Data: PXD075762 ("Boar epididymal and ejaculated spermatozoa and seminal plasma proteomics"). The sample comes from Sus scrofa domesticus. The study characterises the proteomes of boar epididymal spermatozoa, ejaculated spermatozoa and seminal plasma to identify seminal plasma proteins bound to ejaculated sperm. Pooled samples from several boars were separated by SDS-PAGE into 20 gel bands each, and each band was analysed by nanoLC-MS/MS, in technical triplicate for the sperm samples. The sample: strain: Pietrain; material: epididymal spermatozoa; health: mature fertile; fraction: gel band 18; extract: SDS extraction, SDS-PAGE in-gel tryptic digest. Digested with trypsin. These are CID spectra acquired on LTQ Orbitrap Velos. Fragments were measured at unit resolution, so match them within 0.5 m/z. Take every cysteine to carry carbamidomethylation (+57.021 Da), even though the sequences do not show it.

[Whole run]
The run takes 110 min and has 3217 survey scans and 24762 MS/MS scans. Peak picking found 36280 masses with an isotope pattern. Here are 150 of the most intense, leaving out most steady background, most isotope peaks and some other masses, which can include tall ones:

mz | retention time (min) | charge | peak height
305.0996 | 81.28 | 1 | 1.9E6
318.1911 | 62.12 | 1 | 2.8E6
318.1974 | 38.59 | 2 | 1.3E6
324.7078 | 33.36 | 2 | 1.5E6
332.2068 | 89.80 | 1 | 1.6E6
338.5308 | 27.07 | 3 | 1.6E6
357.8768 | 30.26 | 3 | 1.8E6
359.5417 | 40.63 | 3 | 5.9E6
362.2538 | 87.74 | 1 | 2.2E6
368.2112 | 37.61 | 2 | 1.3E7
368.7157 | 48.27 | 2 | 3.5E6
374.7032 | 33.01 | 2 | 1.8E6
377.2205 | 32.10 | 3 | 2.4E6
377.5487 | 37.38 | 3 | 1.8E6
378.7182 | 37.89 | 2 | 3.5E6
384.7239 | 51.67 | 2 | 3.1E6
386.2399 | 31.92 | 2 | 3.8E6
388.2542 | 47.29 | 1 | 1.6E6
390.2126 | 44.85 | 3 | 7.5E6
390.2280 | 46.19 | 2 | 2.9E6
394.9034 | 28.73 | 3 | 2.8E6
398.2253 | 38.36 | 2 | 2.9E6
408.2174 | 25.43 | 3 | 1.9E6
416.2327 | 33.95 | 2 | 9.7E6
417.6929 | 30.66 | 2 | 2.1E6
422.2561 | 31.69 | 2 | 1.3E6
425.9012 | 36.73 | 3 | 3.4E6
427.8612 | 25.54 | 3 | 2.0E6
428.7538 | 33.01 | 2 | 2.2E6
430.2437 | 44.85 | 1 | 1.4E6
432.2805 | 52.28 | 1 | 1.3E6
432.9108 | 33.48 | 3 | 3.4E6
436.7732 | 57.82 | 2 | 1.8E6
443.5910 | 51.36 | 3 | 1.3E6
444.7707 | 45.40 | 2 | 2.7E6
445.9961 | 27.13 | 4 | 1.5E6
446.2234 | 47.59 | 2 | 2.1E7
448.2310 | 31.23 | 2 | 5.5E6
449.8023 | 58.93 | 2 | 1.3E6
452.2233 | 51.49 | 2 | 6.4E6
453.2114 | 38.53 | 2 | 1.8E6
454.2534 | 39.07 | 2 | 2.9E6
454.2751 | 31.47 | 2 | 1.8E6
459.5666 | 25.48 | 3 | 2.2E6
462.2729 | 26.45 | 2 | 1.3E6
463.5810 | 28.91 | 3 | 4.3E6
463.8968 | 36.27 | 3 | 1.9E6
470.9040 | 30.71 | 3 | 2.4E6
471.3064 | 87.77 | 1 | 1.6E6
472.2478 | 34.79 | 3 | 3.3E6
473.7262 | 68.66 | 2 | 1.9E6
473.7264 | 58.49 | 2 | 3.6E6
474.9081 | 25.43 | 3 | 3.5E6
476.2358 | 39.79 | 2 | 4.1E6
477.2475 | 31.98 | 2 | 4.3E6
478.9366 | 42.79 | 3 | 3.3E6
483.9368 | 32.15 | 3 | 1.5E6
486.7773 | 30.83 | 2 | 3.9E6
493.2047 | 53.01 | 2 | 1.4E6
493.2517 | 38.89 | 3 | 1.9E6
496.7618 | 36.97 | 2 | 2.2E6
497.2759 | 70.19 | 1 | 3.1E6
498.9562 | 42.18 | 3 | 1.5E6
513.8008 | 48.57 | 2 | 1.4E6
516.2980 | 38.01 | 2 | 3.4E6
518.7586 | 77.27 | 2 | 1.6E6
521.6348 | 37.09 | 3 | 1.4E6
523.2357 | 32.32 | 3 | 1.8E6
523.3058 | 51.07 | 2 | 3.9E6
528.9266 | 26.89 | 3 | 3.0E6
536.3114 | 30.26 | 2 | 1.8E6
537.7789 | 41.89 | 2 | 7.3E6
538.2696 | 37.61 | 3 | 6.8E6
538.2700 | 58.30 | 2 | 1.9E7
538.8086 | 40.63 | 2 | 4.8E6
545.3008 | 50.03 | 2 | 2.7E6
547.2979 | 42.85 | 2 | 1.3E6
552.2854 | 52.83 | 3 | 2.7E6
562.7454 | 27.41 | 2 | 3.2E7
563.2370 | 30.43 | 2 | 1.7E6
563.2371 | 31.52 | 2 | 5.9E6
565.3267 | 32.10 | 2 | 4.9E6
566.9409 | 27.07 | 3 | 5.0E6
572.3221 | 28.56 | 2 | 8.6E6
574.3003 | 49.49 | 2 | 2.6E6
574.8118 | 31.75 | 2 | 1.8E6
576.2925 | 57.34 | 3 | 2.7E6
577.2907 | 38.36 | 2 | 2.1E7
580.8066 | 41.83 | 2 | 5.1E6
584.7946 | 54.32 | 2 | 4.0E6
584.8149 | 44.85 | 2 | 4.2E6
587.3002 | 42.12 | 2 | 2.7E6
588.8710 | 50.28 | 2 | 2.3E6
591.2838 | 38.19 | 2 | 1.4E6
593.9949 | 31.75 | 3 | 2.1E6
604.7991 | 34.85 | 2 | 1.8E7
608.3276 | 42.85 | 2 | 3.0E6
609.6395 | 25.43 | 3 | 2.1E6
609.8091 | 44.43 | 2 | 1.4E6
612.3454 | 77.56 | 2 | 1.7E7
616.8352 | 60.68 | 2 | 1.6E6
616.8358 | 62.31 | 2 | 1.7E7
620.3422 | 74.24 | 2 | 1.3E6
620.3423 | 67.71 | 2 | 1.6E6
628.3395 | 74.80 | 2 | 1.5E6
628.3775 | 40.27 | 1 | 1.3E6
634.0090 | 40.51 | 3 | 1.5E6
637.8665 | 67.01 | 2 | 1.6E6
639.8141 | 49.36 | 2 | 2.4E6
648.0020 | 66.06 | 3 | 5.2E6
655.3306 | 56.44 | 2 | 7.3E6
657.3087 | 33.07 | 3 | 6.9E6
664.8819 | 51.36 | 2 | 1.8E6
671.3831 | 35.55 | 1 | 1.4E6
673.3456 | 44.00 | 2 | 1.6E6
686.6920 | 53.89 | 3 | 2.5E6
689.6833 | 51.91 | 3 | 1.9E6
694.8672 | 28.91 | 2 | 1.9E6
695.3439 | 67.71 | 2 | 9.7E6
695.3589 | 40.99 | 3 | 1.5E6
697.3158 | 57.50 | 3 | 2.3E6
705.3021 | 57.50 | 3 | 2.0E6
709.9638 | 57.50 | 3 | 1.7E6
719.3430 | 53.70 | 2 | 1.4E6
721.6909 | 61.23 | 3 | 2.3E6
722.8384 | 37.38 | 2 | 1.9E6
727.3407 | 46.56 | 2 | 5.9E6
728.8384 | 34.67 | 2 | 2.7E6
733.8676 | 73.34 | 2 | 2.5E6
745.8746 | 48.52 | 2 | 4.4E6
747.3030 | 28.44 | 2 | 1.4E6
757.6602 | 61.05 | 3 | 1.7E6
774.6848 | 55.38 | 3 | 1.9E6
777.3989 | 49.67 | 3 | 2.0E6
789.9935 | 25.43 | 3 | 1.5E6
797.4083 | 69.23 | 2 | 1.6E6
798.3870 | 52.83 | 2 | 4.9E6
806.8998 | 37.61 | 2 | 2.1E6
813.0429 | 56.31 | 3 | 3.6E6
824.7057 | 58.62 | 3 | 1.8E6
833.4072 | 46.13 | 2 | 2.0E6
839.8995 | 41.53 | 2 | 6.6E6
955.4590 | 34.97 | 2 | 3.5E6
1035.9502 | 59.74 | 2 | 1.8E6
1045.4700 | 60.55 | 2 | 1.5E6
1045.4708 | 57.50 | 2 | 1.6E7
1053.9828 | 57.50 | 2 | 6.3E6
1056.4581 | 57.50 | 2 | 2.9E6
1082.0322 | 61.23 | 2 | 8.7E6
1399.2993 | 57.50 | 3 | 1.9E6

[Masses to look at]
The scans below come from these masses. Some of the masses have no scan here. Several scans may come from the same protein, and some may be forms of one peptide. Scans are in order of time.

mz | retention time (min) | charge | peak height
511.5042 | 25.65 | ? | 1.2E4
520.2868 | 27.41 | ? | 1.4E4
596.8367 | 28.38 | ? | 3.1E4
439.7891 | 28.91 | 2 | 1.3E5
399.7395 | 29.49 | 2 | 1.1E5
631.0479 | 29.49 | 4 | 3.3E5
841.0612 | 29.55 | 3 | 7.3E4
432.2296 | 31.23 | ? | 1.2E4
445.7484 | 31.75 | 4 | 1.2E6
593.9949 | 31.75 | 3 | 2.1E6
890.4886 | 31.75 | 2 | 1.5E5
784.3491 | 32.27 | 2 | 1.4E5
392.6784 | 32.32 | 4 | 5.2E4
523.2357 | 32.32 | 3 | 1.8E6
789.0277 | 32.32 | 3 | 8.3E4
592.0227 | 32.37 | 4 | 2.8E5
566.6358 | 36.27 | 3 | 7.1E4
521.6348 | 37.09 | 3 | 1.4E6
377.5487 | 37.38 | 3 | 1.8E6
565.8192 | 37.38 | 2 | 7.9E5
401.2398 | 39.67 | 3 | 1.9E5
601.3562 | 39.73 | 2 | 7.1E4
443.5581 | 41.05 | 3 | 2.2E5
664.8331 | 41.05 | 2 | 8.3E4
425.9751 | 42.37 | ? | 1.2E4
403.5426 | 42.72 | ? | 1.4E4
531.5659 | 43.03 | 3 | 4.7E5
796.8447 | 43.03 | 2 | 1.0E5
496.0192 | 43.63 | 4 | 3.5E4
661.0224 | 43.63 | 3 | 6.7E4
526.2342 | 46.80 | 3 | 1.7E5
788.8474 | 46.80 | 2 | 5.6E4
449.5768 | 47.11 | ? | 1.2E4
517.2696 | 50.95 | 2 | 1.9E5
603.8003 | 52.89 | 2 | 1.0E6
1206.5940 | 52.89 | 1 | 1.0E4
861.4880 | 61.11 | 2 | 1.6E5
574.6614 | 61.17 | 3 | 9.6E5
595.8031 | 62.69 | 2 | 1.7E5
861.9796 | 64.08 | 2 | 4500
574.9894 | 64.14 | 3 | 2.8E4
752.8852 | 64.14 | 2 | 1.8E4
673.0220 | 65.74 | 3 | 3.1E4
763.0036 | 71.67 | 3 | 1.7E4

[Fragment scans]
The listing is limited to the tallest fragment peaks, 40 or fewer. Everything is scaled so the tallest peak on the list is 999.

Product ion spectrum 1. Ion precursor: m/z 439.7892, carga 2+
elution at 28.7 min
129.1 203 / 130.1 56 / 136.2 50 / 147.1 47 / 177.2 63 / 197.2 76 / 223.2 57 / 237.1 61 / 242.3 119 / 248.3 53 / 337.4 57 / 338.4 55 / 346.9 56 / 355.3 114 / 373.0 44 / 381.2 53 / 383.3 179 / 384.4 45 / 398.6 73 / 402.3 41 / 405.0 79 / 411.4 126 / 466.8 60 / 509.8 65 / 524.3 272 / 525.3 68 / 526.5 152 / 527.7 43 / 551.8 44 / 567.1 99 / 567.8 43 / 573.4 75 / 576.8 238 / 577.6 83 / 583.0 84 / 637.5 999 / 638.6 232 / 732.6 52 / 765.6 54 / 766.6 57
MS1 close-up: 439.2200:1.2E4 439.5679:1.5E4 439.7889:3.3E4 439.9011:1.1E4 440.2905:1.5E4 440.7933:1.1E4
Putative IDs:
- LKILYTK, firm, 99%
Source protein: NADH dehydrogenase [ubiquinone] 1 alpha subcomplex subunit 5 (A0A8D0XSP9)
Fragment annotation: y1 at 147.1, y2 at 248.3, y3 at 411.4, y4 at 524.3, y5 at 637.5, y6 at 765.6, y6++ at 383.3, b2 at 242.3, b3 at 355.3, b6 at 732.6, y1-H2O at 129.1, b3-H2O at 337.4, imm. Y at 136.2, y4 isotope at 525.3, y5 isotope at 638.6

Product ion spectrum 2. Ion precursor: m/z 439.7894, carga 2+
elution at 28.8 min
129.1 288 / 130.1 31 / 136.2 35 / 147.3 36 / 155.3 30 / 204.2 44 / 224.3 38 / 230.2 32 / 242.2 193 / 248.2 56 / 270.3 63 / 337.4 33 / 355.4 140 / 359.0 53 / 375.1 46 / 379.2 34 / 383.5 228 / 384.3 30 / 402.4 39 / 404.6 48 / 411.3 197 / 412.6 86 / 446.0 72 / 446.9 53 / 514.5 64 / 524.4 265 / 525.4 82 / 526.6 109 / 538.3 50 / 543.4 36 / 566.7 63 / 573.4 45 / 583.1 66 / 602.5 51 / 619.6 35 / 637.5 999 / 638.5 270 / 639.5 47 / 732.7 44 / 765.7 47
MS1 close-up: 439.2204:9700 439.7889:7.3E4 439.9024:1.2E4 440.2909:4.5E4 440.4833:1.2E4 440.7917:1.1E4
Same precursor as scan 1 and at about the same time. Shared peaks include that scan's b6, y1, y2, y3, y4, y5, y6 and y6++.
Putative IDs:
- LKILYTK, firm, 99%
Source protein: NADH dehydrogenase [ubiquinone] 1 alpha subcomplex subunit 5 (A0A8D0XSP9)
Fragment annotation: y1 at 147.3, y2 at 248.2, y3 at 411.3, y4 at 524.4, y5 at 637.5, y6 at 765.7, y6++ at 383.5, b2 at 242.2, b3 at 355.4, b6 at 732.7, y1-H2O at 129.1, y2-H2O at 230.2, b2-H2O at 224.3, b3-H2O at 337.4, imm. Y at 136.2, y4 isotope at 525.4, y5 isotope at 638.5

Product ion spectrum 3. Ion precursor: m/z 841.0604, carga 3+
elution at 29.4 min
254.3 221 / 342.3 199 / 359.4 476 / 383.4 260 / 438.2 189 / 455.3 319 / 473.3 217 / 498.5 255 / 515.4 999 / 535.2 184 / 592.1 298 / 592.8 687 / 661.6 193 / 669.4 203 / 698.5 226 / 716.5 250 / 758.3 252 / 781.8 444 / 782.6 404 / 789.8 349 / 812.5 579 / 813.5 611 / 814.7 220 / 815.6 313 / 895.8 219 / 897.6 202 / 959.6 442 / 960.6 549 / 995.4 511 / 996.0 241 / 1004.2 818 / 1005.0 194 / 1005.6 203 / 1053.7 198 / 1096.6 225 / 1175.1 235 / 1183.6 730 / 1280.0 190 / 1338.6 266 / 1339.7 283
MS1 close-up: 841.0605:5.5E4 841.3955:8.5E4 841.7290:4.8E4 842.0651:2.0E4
Putative IDs:
- RPFWQDEHIEGGHSNTDRPSR, good, 90%
Source protein: Amine oxidase (IL4I1, A0A8D0TQD1)
Fragment annotation: y3 at 359.4, y4 at 515.4, y9++ at 535.2, y11 at 1183.6, y14++ at 781.8, b2 at 254.3, b7 at 959.6, b8 at 1096.6, b10 at 1338.6, b11++ at 698.5, b17++ at 1004.2, y3-NH3 at 342.3, y4-NH3 at 498.5, b3-H2O at 383.4, b6-H2O at 812.5, b15++ or y16-NH3++ at 895.8

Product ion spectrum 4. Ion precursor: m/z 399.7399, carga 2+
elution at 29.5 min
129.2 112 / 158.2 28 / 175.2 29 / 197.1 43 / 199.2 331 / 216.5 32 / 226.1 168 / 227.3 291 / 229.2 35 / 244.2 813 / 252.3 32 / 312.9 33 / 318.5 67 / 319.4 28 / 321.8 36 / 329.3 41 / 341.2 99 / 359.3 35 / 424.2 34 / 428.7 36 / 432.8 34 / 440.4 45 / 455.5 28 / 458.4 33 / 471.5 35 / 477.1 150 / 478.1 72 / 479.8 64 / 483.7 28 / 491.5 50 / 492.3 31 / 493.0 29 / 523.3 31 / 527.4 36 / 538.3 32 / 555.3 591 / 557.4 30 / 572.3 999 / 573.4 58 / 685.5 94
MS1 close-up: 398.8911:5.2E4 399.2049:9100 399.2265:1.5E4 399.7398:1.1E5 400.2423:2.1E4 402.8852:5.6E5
Putative IDs:
- ILNVDPK, firm, 99%
Source protein: Cilia- and flagella-associated protein 299 (CFAP299, A0A4X1T0G7)
Fragment annotation: y2 at 244.2, y3 at 359.3, y4 at 458.4, y5 at 572.3, y6 at 685.5, b2 at 227.3, b3 at 341.2, b5 at 555.3, y1-H2O at 129.2, y2-H2O at 226.1, b5-NH3 at 538.3, a2 at 199.2, y5 isotope at 573.4

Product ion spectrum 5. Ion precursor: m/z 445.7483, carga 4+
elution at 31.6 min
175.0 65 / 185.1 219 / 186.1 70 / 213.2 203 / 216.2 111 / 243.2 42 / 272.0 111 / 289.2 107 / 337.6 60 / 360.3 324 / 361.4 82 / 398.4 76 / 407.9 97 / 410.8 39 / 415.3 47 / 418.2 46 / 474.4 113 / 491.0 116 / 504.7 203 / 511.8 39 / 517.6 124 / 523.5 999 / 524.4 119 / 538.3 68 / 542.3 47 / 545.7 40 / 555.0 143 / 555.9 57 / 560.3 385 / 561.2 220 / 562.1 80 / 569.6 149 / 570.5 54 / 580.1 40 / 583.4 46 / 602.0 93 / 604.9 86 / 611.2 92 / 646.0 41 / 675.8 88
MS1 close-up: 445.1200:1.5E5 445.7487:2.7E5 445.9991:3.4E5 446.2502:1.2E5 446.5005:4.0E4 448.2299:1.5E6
Putative IDs:
- VLSDAGHKVTVLEAANR, firm, 99%
Source protein: Amine oxidase (IL4I1, A0A8D0TQD1)
Fragment annotation: y1 at 175.0, y2 at 289.2, y3 at 360.3, y4++ at 216.2, y5 at 560.3, y15+++ at 523.5, b2 at 213.2, b4 at 415.3, b10++ at 504.7, b12++ at 611.2, b13++ at 675.8, b12-H2O++ at 602.0, a2 at 185.1, y3 isotope at 361.4

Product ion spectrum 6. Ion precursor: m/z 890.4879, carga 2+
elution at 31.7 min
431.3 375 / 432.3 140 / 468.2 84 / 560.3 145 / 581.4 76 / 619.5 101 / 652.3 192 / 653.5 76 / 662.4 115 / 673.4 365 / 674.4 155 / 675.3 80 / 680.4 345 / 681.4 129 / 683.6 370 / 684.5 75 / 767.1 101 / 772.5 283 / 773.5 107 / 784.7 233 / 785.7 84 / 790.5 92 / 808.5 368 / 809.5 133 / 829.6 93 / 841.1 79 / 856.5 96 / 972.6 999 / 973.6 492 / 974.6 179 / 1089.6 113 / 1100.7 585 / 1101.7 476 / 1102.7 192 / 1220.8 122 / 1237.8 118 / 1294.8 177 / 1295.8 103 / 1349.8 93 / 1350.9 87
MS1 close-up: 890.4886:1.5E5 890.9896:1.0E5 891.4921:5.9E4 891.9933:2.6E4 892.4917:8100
Putative IDs:
- VLSDAGHKVTVLEAANR, firm, 99%
Source protein: Amine oxidase (IL4I1, A0A8D0TQD1)
Fragment annotation: y4 at 431.3, y5 at 560.3, y6 at 673.4, y7 at 772.5, y9 at 972.6, y10 at 1100.7, y11 at 1237.8, y11++ at 619.5, y12 at 1294.8, y13++ at 683.6, y15++ at 784.7, y16++ at 841.1, b7 at 680.4, b8 at 808.5, b12 at 1220.8, b13 at 1349.8, y8-NH3 at 856.5, b5-H2O at 468.2, b7-H2O at 662.4, b8-H2O at 790.5, b11-H2O at 1089.6, a7 at 652.3, y4 isotope at 432.3, y6 isotope at 674.4, b7 isotope at 681.4, y7 isotope at 773.5, b8 isotope at 809.5, y9 isotope at 973.6, y10 isotope at 1101.7, y12 isotope at 1295.8, b13 isotope at 1350.9

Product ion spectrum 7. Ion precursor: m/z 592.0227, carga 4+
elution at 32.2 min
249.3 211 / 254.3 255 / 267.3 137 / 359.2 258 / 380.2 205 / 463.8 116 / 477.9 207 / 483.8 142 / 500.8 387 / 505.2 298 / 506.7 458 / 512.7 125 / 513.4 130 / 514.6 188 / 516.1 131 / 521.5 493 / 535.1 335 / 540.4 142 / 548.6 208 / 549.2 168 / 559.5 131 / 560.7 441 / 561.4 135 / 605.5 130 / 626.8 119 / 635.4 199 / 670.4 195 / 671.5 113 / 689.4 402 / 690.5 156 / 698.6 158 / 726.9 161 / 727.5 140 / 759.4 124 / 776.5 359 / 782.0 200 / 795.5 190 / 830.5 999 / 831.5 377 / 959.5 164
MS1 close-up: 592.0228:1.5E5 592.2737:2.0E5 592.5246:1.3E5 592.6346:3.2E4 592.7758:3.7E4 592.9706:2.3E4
Compared with scan 3, this peptide measures about 156.10 Da lighter. Shared peaks include that scan's b2, b7 and b11++. Shifted by that mass: scan 3's y4 to 359.2 (y3 here).
Putative IDs:
- RPFWQDEHIEGGHSNTDRPS, firm, 99%
Source protein: Amine oxidase (IL4I1, A0A8D0TQD1)
Fragment annotation: y3 at 359.2, y6 at 689.4, y7 at 776.5, y10++ at 514.6, y12++ at 635.4, y14+++ at 512.7, b2 at 254.3, b6 at 830.5, b7 at 959.5, b9++ at 605.5, b11++ at 698.6, b12++ at 726.9, b13++ at 795.5, y7-NH3 or y14-H2O++ at 759.4, y6 isotope at 690.5, b6 isotope at 831.5

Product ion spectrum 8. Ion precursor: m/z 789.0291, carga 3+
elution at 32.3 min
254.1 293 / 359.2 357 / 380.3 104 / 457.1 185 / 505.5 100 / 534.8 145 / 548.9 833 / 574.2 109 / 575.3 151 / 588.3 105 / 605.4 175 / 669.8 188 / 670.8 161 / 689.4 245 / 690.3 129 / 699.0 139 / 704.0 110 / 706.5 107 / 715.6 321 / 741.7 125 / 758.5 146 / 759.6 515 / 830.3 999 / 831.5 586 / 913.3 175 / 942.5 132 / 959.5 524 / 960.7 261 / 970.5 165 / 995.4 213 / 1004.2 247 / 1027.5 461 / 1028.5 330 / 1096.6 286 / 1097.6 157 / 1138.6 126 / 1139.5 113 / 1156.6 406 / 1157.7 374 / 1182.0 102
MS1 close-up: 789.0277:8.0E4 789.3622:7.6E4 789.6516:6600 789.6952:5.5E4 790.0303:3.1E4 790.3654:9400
Same neutral mass as scan 7, at another charge and at about the same time. Shared peaks include that scan's b2, b7, b9++, y3 and y6.
Putative IDs:
- RPFWQDEHIEGGHSNTDRPS, firm, 99%
Source protein: Amine oxidase (IL4I1, A0A8D0TQD1)
Fragment annotation: y3 at 359.2, y5 at 575.3, y6 at 689.4, y8 at 913.3, y9 at 970.5, y10 at 1027.5, y11 at 1156.6, y13++ at 704.0, b2 at 254.1, b7 at 959.5, b8 at 1096.6, b8++ at 548.9, b9++ at 605.4, b17++ at 1004.2, b7-NH3 at 942.5, b10++ or b17+++ at 669.8, y6 isotope at 690.3, b7 isotope at 960.7, y10 isotope at 1028.5, b8 isotope at 1097.6, y11 isotope at 1157.7

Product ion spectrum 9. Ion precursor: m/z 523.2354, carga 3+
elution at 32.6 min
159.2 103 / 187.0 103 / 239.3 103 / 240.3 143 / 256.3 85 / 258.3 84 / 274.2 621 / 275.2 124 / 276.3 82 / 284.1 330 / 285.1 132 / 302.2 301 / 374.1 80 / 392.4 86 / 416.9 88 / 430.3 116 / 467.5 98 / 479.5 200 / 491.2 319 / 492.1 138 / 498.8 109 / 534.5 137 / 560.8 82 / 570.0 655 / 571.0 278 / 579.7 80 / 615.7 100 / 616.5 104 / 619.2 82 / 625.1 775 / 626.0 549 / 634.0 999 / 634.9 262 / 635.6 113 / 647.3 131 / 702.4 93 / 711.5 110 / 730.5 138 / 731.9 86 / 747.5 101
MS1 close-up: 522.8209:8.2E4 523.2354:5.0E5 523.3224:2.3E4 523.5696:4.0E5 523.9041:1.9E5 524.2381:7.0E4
Putative IDs:
- DWQAAHSHDPFEK, firm, 99%
Source protein: Amine oxidase (IL4I1, A0A8D0TQD1)
Fragment annotation: y5 at 635.6, y8++ at 498.8, y9++ at 534.5, y10++ at 570.0, y11++ at 634.0, b2 at 302.2, b8++ at 467.5, b12++ at 711.5, b2-H2O at 284.1, a2 at 274.2, y2-H2O or y6+++ at 258.3, b3 or y7++ at 430.3, imm. W at 159.2

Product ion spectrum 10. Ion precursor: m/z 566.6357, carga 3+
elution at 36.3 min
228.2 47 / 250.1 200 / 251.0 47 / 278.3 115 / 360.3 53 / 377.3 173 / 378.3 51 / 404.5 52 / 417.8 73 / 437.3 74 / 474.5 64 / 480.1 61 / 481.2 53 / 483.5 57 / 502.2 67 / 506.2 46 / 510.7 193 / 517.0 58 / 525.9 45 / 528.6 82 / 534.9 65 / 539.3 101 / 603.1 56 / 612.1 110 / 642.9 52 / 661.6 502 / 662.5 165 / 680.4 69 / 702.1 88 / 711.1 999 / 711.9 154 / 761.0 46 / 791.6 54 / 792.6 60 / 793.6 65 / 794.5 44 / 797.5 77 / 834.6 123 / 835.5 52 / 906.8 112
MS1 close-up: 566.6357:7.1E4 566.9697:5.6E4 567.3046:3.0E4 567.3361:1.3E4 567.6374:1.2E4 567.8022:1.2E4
Putative IDs:
- NYVVEKMPEKLGYK, firm, 99%
Source protein: Amine oxidase (IL4I1, A0A8D0TQD1)
Fragment annotation: y7 at 834.6, y7++ at 417.8, y8++ at 483.5, y10++ at 612.1, y11++ at 661.6, y12++ at 711.1, y13++ at 792.6, b2 at 278.3, b3 at 377.3, y12-H2O++ at 702.1, a2 at 250.1, b3 isotope at 378.3, y7 isotope at 835.5

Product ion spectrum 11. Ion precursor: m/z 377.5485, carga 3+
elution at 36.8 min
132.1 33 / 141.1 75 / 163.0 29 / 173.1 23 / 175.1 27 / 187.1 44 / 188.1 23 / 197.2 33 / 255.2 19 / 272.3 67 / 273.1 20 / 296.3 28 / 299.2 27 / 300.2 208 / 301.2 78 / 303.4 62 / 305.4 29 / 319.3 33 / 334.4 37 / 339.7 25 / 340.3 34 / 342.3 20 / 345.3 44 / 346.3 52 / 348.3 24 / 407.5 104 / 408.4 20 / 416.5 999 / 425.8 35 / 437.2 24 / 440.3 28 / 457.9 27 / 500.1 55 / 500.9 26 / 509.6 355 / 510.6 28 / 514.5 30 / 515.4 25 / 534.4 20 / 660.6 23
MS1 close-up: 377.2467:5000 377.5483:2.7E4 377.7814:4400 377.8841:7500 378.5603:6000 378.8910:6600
Putative IDs:
- LWDGSGVIKR, firm, 99%
Source protein: Amine oxidase (IL4I1, A0A8D0TQD1)
Fragment annotation: y1 at 175.1, y2 at 303.4, y3 at 416.5, y9++ at 509.6, b2 at 300.2, y8-H2O++ at 407.5

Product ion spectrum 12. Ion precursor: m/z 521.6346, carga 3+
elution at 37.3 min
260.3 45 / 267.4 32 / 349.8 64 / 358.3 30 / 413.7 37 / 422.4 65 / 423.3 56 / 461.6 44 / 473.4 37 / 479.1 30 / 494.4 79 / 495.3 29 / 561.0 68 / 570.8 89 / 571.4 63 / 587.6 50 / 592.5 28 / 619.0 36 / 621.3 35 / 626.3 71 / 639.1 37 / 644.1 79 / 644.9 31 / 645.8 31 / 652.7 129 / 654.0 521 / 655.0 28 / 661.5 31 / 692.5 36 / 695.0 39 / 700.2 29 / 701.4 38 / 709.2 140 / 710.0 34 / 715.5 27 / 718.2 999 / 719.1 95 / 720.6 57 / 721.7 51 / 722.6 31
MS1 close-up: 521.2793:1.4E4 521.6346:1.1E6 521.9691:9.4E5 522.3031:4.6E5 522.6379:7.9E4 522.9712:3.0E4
Putative IDs:
- HQ[Deamidated]LRLVPTRWAGK, tentative, 40%
Source protein: 26S proteasome non-ATPase regulatory subunit 9 (PSMD9, A0A8D0VEC5), if the peptide is right
Fragment annotation: y6 at 718.2, b12++ at 709.2, y6 isotope at 719.1

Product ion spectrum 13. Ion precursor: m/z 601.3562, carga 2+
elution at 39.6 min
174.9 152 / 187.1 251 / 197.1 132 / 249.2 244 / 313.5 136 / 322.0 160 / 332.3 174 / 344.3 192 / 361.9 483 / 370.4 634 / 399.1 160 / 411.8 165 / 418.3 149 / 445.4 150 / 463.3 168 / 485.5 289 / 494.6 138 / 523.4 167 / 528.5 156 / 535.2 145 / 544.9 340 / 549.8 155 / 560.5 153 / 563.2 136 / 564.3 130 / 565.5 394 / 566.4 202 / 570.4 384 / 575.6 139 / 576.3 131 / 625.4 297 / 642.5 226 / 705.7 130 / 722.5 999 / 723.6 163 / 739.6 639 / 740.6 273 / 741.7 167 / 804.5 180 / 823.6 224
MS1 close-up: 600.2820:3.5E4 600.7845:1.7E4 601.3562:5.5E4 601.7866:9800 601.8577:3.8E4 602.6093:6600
Putative IDs:
- ITFTPPLTRR, firm, 99%
Source protein: Amine oxidase (IL4I1, A0A8D0TQD1)
Fragment annotation: y1 at 174.9, y5 at 642.5, y5++ at 322.0, y6 at 739.6, y6++ at 370.4, y9++ at 544.9, b4 at 463.3, b5 at 560.5, y5-NH3 at 625.4, b2-H2O at 197.1, b3-H2O at 344.3, b4-H2O at 445.4, a2 at 187.1, y6 isotope at 740.6

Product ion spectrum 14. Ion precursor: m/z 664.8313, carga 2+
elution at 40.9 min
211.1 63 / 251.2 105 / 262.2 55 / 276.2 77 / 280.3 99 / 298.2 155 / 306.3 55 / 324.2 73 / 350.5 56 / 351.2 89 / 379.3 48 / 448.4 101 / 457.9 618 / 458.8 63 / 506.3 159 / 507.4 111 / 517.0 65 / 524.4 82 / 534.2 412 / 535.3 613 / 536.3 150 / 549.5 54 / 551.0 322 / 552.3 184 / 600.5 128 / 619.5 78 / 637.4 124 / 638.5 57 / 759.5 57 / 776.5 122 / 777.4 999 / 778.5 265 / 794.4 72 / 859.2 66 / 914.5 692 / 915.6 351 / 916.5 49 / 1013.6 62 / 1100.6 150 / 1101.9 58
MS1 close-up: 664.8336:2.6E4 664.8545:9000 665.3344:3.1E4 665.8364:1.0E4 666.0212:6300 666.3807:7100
Putative IDs:
- EVSVHIESWSR, firm, 99%
Source protein: Amine oxidase (IL4I1, A0A8D0TQD1)
Fragment annotation: y2 at 262.2, y3 at 448.4, y4 at 535.3, y6 at 777.4, y7 at 914.5, y7++ at 457.9, y8 at 1013.6, y9 at 1100.6, y9++ at 551.0, y10++ at 600.5, b5 at 552.3, b7 at 794.4, y6-H2O at 759.5, b2-H2O at 211.1, b3-H2O at 298.2, b7-H2O at 776.5, a5 at 524.4, a6 at 637.4, b9++ or b5-H2O at 534.2, y4 isotope at 536.3, y6 isotope at 778.5, y7 isotope at 915.6

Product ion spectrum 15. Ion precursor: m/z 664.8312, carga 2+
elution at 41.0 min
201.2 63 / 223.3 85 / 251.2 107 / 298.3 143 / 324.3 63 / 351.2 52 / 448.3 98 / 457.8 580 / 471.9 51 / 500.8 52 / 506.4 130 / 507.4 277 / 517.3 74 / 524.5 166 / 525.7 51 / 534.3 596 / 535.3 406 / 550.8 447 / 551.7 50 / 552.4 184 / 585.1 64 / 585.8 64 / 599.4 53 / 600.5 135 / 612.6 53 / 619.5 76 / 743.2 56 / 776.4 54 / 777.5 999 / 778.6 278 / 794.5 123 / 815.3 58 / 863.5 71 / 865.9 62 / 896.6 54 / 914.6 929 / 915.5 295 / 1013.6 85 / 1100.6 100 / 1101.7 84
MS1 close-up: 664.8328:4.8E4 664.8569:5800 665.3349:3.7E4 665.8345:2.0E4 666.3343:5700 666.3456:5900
The same precursor as scan 14 and at about the same time. The peaks in common include that scan's y3, y6, y7, y7++, y8, y9, y9++ and y10++.
Putative IDs:
- EVSVHIESWSR, firm, 99%
Source protein: Amine oxidase (IL4I1, A0A8D0TQD1)
Fragment annotation: y3 at 448.3, y6 at 777.5, y7 at 914.6, y7++ at 457.8, y8 at 1013.6, y8++ at 507.4, y9 at 1100.6, y9++ at 550.8, y10++ at 600.5, b5 at 552.4, b7 at 794.5, y4-H2O at 517.3, y7-H2O at 896.6, b3-H2O at 298.3, b7-H2O at 776.4, b8-H2O at 863.5, a2 at 201.2, b9++ or b5-H2O at 534.3, y6 isotope at 778.6, y7 isotope at 915.5, y9 isotope at 1101.7

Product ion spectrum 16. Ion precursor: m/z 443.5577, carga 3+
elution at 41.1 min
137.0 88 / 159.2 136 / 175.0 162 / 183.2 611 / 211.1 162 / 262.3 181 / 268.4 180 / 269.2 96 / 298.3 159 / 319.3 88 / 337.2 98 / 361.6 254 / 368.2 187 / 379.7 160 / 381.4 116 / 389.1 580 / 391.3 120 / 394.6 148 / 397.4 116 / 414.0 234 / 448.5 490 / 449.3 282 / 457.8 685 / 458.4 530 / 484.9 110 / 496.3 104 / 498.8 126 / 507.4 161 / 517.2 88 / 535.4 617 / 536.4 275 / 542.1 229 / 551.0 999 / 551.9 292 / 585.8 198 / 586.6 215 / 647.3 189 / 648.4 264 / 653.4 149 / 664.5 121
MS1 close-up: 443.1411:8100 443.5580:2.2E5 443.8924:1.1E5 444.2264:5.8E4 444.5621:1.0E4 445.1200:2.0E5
The same neutral mass as scan 14, in a different charge state and at about the same time. Shared peaks include scan 14's y2, y3, y4, y7++ and y9++.
Putative IDs:
- EVSVHIESWSR, firm, 99%
Source protein: Amine oxidase (IL4I1, A0A8D0TQD1)
Fragment annotation: y1 at 175.0, y2 at 262.3, y3 at 448.5, y4 at 535.4, y5 at 664.5, y7++ at 457.8, y8++ at 507.4, y9++ at 551.0, b2-H2O at 211.1, b3-H2O at 298.3, y6++ or b7-H2O++ at 389.1, imm. W at 159.2, y4 isotope at 536.4

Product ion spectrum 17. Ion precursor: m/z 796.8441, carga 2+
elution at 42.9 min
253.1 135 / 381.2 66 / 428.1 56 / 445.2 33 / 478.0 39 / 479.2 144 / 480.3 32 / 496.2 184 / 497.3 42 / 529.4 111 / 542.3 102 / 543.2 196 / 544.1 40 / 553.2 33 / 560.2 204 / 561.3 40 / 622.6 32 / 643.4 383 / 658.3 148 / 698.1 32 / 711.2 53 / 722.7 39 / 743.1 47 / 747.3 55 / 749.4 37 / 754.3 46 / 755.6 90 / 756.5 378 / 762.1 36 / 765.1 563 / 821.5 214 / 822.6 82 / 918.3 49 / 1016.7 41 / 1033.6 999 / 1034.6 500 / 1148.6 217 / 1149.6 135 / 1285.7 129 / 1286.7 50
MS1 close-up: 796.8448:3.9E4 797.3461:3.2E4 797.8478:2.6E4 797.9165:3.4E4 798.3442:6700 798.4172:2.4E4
Putative IDs:
- CM[Oxidation]HDPDYEQLLR, firm, 99%
Source protein: Amine oxidase (IL4I1, A0A8D0TQD1)
Fragment annotation: y4 at 529.4, y5 at 658.3, y6 at 821.5, y8 at 1033.6, y9 at 1148.6, y10 at 1285.7, y10++ at 643.4, b3 at 445.2, b4 at 560.2, b3-NH3 at 428.1, b4-H2O at 542.3, b4-NH3 at 543.2, b6-H2O at 754.3, b7-NH3 at 918.3, b4-NH3 isotope at 544.1, b4 isotope at 561.3, y6 isotope at 822.6, y8 isotope at 1034.6, y9 isotope at 1149.6, y10 isotope at 1286.7

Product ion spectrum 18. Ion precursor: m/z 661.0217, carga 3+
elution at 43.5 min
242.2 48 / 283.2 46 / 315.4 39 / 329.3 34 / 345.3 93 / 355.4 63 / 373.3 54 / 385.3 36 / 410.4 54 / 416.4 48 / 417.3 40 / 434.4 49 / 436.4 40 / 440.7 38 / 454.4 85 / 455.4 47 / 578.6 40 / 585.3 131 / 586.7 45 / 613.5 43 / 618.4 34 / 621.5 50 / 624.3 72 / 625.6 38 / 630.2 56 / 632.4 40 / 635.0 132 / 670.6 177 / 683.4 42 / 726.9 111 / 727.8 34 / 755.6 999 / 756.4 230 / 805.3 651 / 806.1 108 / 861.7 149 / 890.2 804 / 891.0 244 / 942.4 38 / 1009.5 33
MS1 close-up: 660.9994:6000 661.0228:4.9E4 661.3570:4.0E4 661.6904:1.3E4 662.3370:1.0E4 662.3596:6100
Putative IDs:
- TTGLVGLAVCETPHERLK, firm, 99%
Source protein: NADH dehydrogenase [ubiquinone] 1 alpha subcomplex subunit 5 (A0A8D0XSP9)
Fragment annotation: y3 at 416.4, y8 at 1009.5, y9++ at 585.3, y10++ at 635.0, y11++ at 670.6, y12++ at 726.9, y13++ at 755.6, y14++ at 805.3, y16++ at 890.2, b4 at 373.3, b5-H2O at 454.4, b7-H2O at 624.3, a4 at 345.3, y15++ or b16++ at 861.7

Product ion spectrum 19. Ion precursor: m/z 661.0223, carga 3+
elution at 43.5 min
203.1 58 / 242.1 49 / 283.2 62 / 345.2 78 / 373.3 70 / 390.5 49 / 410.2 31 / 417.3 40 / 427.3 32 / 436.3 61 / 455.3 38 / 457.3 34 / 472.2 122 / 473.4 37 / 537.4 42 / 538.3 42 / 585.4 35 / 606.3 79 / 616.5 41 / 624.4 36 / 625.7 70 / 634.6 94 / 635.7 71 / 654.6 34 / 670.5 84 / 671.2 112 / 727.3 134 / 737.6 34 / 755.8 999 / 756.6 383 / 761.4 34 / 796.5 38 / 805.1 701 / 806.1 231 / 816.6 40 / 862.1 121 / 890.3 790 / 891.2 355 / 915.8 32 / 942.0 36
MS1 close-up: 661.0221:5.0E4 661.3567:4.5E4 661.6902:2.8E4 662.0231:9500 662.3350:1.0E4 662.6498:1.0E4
The same precursor as scan 18 and at about the same time. Recurring here: that scan's b4, y9++, y10++, y11++, y12++, y13++, y14++ and y16++.
Putative IDs:
- TTGLVGLAVCETPHERLK, good, 90%
Source protein: NADH dehydrogenase [ubiquinone] 1 alpha subcomplex subunit 5 (A0A8D0XSP9)
Fragment annotation: y9++ at 585.4, y10++ at 634.6, y11++ at 670.5, y12++ at 727.3, y13++ at 755.8, y14++ at 805.1, y16++ at 890.3, b2 at 203.1, b4 at 373.3, b5 at 472.2, y6-H2O at 761.4, b7-H2O at 624.4, b5 isotope at 473.4

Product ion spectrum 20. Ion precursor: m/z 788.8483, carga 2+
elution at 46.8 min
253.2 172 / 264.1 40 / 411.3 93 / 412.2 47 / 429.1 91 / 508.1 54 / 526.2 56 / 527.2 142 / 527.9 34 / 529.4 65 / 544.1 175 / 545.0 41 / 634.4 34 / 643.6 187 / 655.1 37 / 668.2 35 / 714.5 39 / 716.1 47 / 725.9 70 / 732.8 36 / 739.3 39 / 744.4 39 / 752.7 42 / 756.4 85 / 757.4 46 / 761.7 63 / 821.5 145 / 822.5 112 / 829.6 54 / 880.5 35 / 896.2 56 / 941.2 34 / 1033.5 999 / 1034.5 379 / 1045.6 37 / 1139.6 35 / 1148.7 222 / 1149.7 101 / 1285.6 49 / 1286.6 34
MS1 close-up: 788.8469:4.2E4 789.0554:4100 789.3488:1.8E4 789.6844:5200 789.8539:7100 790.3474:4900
Compared with scan 17, the neutral mass is about 15.99 Da lighter. The peaks in common include that scan's y4, y6, y8, y9, y10 and y10++. Shifted by that mass: that scan's b3 to 429.1, b4 to 544.1.
Putative IDs:
- CMHDPDYEQLLR, good, 90%
Source protein: Amine oxidase (IL4I1, A0A8D0TQD1)
Fragment annotation: y4 at 529.4, y6 at 821.5, y8 at 1033.5, y9 at 1148.7, y10 at 1285.6, y10++ at 643.6, b3 at 429.1, b4 at 544.1, b6 at 756.4, b4-H2O at 526.2, b4-NH3 at 527.2, a2 at 264.1, b3-H2O or y6++ at 411.3, b4 isotope at 545.0, b6 isotope at 757.4, y8 isotope at 1034.5, y9 isotope at 1149.7, y10 isotope at 1286.6

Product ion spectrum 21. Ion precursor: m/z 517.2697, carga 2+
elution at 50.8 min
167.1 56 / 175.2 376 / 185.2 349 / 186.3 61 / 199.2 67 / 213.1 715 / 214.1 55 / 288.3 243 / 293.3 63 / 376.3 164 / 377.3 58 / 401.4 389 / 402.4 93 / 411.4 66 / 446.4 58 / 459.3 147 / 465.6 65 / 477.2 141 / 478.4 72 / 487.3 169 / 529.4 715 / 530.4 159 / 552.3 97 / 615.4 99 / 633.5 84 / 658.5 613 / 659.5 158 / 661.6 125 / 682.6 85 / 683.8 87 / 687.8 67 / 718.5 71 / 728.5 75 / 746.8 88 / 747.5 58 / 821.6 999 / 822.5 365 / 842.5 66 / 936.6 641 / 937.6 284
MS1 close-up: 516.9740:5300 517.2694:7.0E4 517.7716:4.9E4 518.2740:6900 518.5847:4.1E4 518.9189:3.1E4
Relative to scan 20, this peptide measures about 543.16 Da lighter. The peaks in common include that scan's y4 and y6. Shifted by that mass: scan 20's b6 to 213.1 (b2 here).
Putative IDs:
- PDYEQLLR, firm, 99%
Source protein: Amine oxidase (IL4I1, A0A8D0TQD1)
Fragment annotation: y1 at 175.2, y2 at 288.3, y3 at 401.4, y4 at 529.4, y5 at 658.5, y6 at 821.6, y6++ at 411.4, y7 at 936.6, b2 at 213.1, b3 at 376.3, b5 at 633.5, b4-H2O at 487.3, b5-H2O at 615.4, b6-H2O at 728.5, b7-NH3 at 842.5, a2 at 185.2, a6 at 718.5, b3 isotope at 377.3, y3 isotope at 402.4, y4 isotope at 530.4, y5 isotope at 659.5, y6 isotope at 822.5, y7 isotope at 937.6

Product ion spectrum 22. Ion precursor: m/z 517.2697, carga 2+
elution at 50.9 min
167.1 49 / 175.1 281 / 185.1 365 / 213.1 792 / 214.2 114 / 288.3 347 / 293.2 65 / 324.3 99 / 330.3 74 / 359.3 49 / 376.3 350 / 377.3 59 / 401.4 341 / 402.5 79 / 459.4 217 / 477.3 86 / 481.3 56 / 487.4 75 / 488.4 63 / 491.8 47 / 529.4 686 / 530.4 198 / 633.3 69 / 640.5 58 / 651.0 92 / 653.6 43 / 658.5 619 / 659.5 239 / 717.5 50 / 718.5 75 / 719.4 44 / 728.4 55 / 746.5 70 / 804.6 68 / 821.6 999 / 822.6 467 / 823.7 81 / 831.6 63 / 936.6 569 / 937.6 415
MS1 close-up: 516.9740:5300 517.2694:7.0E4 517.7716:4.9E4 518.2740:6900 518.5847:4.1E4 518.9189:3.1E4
Same precursor as scan 21 and at about the same time. Recurring here: that scan's b5, y1, y2, y3, y4, y5, y6 and y7.
Putative IDs:
- PDYEQLLR, firm, 99%
Source protein: Amine oxidase (IL4I1, A0A8D0TQD1)
Fragment annotation: y1 at 175.1, y2 at 288.3, y3 at 401.4, y4 at 529.4, y5 at 658.5, y6 at 821.6, y7 at 936.6, b2 at 213.1, b3 at 376.3, b5 at 633.3, b6 at 746.5, y5-H2O at 640.5, y6-NH3 at 804.6, b6-H2O at 728.4, a2 at 185.1, a4 at 477.3, a6 at 718.5, a7 at 831.6, b3 isotope at 377.3, y3 isotope at 402.5, y4 isotope at 530.4, y5 isotope at 659.5, y6 isotope at 822.6, y7 isotope at 937.6

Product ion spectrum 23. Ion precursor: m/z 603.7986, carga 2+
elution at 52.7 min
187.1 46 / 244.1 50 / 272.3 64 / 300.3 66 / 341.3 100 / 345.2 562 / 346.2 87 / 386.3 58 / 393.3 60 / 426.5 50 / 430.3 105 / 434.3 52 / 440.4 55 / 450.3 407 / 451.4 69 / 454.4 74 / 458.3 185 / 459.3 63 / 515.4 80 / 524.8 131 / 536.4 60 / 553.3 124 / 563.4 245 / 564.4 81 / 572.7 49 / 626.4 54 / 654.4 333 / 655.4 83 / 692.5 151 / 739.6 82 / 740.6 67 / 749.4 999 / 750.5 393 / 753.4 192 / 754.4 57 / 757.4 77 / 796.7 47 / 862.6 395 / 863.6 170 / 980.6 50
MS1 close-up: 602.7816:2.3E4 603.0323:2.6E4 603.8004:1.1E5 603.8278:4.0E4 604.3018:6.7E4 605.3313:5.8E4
Putative IDs:
- TGWIGELGAM[Oxidation]R, firm, 99%
Source protein: Amine oxidase (IL4I1, A0A8D0TQD1)
Fragment annotation: y3 at 393.3, y4 at 450.3, y5 at 563.4, y6 at 692.5, y7 at 749.4, y8 at 862.6, y9++ at 524.8, y10++ at 553.3, b3 at 345.2, b4 at 458.3, b5 at 515.4, b7 at 757.4, b4-H2O at 440.4, b6-H2O at 626.4, b7-H2O at 739.6, a4 at 430.3, y4 isotope at 451.4, b4 isotope at 459.3, y5 isotope at 564.4, y7 isotope at 750.5, y8 isotope at 863.6

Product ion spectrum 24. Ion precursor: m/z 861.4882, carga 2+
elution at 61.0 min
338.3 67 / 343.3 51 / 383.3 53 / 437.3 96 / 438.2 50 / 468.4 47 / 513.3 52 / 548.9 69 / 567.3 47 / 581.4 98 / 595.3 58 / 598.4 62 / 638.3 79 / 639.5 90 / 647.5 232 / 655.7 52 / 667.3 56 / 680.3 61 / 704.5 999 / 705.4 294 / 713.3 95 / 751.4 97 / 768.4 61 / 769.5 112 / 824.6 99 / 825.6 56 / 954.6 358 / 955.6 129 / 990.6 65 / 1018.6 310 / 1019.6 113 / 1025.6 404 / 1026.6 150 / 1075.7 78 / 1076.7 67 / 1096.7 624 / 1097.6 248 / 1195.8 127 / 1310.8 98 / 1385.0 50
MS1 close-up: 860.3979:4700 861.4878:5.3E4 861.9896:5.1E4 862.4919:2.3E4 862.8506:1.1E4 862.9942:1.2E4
Putative IDs:
- LALNDVAALHGPIVYR, firm, 99%
Source protein: Amine oxidase (IL4I1, A0A8D0TQD1)
Fragment annotation: y2 at 338.3, y3 at 437.3, y5 at 647.5, y6 at 704.5, y8 at 954.6, y9 at 1025.6, y9++ at 513.3, y10 at 1096.7, y10++ at 548.9, y11 at 1195.8, y12 at 1310.8, y13++ at 713.3, y14++ at 769.5, b8 at 768.4, b10 at 1018.6, b11 at 1075.7, b14 at 1385.0, y7-NH3 at 824.6, b7-NH3 at 680.3, b8-NH3 at 751.4, a10 at 990.6, y6 isotope at 705.4, y7-NH3 isotope at 825.6, y8 isotope at 955.6, b10 isotope at 1019.6, y9 isotope at 1026.6, b11 isotope at 1076.7, y10 isotope at 1097.6

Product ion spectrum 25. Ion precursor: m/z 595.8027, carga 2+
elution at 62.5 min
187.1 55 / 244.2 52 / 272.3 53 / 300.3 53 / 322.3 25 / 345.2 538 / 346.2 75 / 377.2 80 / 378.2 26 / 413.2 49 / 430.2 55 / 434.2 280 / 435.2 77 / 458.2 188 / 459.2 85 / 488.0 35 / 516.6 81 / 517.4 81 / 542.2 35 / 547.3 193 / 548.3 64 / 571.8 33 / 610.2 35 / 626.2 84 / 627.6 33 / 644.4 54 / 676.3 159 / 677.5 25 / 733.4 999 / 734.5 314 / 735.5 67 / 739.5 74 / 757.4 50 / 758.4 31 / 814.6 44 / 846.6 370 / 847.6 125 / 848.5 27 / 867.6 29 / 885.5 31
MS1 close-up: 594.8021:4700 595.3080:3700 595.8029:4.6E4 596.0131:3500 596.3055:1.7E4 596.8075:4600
Compared with scan 23, this peptide measures about 15.99 Da lighter. The peaks in common include that scan's b3, b4 and b7. Moved by the same mass: scan 23's y3 to 377.2, y4 to 434.2, y5 to 547.3, y6 to 676.3, y7 to 733.4.
Putative IDs:
- TGWIGELGAMR, firm, 99%
Source protein: Amine oxidase (IL4I1, A0A8D0TQD1)
Fragment annotation: y3 at 377.2, y4 at 434.2, y5 at 547.3, y6 at 676.3, y7 at 733.4, y8 at 846.6, b3 at 345.2, b4 at 458.2, b6 at 644.4, b7 at 757.4, b9 at 885.5, b6-H2O at 626.2, b7-H2O at 739.5, b9-H2O at 867.6, a4 at 430.2, y3 isotope at 378.2, y4 isotope at 435.2, y5 isotope at 548.3, y6 isotope at 677.5, y7 isotope at 734.5, b7 isotope at 758.4, y8 isotope at 847.6

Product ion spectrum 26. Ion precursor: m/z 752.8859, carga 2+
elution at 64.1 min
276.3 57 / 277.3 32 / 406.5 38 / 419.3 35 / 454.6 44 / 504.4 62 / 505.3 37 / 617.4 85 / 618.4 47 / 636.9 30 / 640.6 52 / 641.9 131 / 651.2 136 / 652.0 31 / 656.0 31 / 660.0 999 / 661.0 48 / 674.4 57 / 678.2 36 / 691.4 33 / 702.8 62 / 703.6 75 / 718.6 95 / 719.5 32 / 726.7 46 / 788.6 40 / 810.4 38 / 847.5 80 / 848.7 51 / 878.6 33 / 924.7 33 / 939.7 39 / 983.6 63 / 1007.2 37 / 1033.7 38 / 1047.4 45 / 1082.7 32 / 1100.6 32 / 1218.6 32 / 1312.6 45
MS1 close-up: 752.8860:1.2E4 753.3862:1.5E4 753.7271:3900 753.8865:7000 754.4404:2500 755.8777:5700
Putative IDs:
- VSPSTWETLVETR, firm, 99%
Source protein: Gasdermin-A-like (A0A8D1Z9X8)
Fragment annotation: y2 at 276.3, y4 at 504.4, y5 at 617.4, y6 at 718.6, y7 at 847.5, y8 at 1033.7, y11++ at 660.0, y12++ at 703.6, b10 at 1100.6, y11-H2O++ at 651.2, b9-H2O at 983.6, b10-H2O at 1082.7, y6 isotope at 719.5, y7 isotope at 848.7

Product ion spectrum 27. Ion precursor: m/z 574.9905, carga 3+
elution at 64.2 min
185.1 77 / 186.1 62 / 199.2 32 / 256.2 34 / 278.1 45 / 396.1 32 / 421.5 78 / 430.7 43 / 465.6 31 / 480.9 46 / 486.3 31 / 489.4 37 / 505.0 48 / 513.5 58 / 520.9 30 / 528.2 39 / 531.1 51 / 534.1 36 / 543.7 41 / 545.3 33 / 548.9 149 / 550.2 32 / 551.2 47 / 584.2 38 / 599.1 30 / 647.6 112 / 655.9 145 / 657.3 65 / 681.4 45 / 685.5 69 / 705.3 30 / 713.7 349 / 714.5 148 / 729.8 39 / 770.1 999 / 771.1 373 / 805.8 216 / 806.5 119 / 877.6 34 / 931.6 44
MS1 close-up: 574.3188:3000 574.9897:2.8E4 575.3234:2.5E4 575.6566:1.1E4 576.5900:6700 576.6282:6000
Against scan 24, this peptide measures about 0.99 Da heavier. Shared peaks include that scan's y9++, y10++ and y13++.
Putative IDs:
- LALN[Deamidated]DVAALHGPIVYR, firm, 98%
Source protein: Amine oxidase (IL4I1, A0A8D0TQD1)
Fragment annotation: y9++ at 513.5, y10++ at 548.9, y12++ at 655.9, y13++ at 713.7, y14++ at 770.1, y15++ at 805.8, b2 at 185.1, b5 at 528.2, b4-NH3 at 396.1, b7-NH3 at 681.4, y5 or y12-NH3++ at 647.6

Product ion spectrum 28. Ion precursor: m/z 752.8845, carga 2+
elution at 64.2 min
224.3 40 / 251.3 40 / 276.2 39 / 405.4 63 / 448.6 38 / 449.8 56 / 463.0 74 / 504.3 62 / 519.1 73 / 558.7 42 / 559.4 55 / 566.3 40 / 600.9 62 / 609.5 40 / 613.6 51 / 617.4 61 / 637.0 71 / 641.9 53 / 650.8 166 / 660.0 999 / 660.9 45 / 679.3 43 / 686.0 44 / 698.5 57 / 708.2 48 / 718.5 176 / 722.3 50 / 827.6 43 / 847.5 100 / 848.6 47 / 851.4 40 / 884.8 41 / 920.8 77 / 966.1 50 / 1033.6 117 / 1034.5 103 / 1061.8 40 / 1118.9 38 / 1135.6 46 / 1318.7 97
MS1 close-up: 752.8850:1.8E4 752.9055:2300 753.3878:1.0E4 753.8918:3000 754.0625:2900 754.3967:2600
Same precursor as scan 26 and at about the same time. Shared peaks include scan 26's y2, y4, y5, y6, y7, y8 and y11++.
Putative IDs:
- VSPSTWETLVETR, firm, 99%
Source protein: Gasdermin-A-like (A0A8D1Z9X8)
Fragment annotation: y2 at 276.2, y3 at 405.4, y4 at 504.3, y5 at 617.4, y6 at 718.5, y7 at 847.5, y8 at 1033.6, y11 at 1318.7, y11++ at 660.0, y11-H2O++ at 650.8, y7 isotope at 848.6

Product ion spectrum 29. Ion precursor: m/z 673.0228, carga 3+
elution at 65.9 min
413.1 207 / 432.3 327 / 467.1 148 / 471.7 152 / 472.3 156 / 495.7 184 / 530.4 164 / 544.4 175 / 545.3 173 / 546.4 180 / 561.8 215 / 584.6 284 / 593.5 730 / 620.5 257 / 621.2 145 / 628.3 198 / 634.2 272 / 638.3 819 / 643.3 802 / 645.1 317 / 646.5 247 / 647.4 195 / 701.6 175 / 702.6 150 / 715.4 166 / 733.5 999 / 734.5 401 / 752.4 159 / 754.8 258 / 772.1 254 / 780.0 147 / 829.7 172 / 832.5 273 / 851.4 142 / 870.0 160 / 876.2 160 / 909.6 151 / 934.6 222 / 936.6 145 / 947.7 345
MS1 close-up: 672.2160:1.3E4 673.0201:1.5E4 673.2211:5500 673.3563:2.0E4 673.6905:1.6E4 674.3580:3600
Putative IDs:
- FPRPM[Oxidation]SPLQDVSTIIGSR, firm, 99%
Source protein: RAB11 binding and LisH domain, coiled-coil and HEAT repeat containing (RELCH, A0A4X1TT09)
Fragment annotation: y4 at 432.3, y5 at 545.3, y6 at 646.5, y7 at 733.5, y8 at 832.5, y9 at 947.7, b10++ at 593.5, y12++ or b11++ at 643.3, b6-NH3 or y7-H2O at 715.4, y7 isotope at 734.5

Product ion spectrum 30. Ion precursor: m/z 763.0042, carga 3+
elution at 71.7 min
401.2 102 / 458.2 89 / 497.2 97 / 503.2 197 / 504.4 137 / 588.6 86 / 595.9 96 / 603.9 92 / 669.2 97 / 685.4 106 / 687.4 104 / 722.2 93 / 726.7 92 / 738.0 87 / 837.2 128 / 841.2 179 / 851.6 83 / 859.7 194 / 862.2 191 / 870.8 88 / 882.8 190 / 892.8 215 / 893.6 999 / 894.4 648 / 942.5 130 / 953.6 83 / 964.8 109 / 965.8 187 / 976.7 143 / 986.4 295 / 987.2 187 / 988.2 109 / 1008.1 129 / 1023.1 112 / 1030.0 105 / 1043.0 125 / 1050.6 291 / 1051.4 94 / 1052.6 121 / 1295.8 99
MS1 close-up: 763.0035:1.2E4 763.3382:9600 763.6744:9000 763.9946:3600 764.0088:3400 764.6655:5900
Putative IDs: unidentified

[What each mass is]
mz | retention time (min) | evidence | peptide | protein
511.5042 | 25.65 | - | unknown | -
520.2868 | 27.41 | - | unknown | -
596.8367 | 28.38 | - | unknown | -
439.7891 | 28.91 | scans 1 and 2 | LKILYTK | NADH dehydrogenase [ubiquinone] 1 alpha subcomplex subunit 5 (A0A8D0XSP9)
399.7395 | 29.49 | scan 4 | ILNVDPK | CFAP299
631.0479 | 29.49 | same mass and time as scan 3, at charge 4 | RPFWQDEHIEGGHSNTDRPSR | IL4I1
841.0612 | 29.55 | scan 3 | RPFWQDEHIEGGHSNTDRPSR | IL4I1
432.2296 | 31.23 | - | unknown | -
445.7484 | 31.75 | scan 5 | VLSDAGHKVTVLEAANR | IL4I1
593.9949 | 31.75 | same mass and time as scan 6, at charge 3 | VLSDAGHKVTVLEAANR | IL4I1
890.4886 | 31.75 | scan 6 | VLSDAGHKVTVLEAANR | IL4I1
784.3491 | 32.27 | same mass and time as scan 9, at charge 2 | DWQAAHSHDPFEK | IL4I1
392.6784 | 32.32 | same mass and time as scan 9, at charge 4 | DWQAAHSHDPFEK | IL4I1
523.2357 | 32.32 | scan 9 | DWQAAHSHDPFEK | IL4I1
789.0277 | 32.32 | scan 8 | RPFWQDEHIEGGHSNTDRPS | IL4I1
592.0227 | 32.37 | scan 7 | RPFWQDEHIEGGHSNTDRPS | IL4I1
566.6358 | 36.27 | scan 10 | NYVVEKMPEKLGYK | IL4I1
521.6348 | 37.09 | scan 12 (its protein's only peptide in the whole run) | HQ[Deamidated]LRLVPTRWAGK (only a guess) | PSMD9, if the peptide is right (rests on one peptide)
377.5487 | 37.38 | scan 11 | LWDGSGVIKR | IL4I1
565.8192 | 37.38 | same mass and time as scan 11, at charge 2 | LWDGSGVIKR | IL4I1
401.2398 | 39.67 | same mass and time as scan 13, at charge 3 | ITFTPPLTRR | IL4I1
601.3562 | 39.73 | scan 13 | ITFTPPLTRR | IL4I1
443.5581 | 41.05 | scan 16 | EVSVHIESWSR | IL4I1
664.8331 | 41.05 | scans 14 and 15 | EVSVHIESWSR | IL4I1
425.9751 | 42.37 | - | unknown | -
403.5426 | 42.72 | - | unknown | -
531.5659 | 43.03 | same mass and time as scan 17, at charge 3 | CM[Oxidation]HDPDYEQLLR | IL4I1
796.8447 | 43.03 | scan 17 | CM[Oxidation]HDPDYEQLLR | IL4I1
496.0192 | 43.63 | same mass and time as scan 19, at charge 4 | TTGLVGLAVCETPHERLK | NADH dehydrogenase [ubiquinone] 1 alpha subcomplex subunit 5 (A0A8D0XSP9)
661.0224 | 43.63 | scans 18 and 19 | TTGLVGLAVCETPHERLK | NADH dehydrogenase [ubiquinone] 1 alpha subcomplex subunit 5 (A0A8D0XSP9)
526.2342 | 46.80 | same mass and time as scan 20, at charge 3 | CMHDPDYEQLLR | IL4I1
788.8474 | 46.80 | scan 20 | CMHDPDYEQLLR | IL4I1
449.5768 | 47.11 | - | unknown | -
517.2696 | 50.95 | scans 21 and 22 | PDYEQLLR | IL4I1
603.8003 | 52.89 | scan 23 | TGWIGELGAM[Oxidation]R | IL4I1
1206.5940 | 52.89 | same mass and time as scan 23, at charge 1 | TGWIGELGAM[Oxidation]R | IL4I1
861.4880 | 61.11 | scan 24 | LALNDVAALHGPIVYR | IL4I1
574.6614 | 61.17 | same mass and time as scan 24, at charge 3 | LALNDVAALHGPIVYR | IL4I1
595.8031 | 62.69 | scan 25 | TGWIGELGAMR | IL4I1
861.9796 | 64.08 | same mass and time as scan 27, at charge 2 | LALN[Deamidated]DVAALHGPIVYR | IL4I1
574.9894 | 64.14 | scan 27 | LALN[Deamidated]DVAALHGPIVYR | IL4I1
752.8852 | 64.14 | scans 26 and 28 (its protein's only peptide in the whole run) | VSPSTWETLVETR | Gasdermin-A-like (A0A8D1Z9X8) (rests on one peptide)
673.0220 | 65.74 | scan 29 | FPRPM[Oxidation]SPLQDVSTIIGSR | RELCH
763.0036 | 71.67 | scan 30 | unknown | -

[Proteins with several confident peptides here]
- Scans 1, 2, 18 and 19: 2 peptides of NADH dehydrogenase [ubiquinone] 1 alpha subcomplex subunit 5 (A0A8D0XSP9). These scans cover residues 11-33 of its 119 residues.
- Scans 3, 5, 6, 7, 8, 9, 10, 11, 13, 14, 15, 16, 17, 20, 21, 22, 23, 24, 25 and 27: 12 peptides of Amine oxidase (IL4I1, A0A8D0TQD1). These scans cover residues 32-56, 86-102, 115-125, 165-178, 305-315, 339-348, 370-390 and 427-452 of its 578 residues.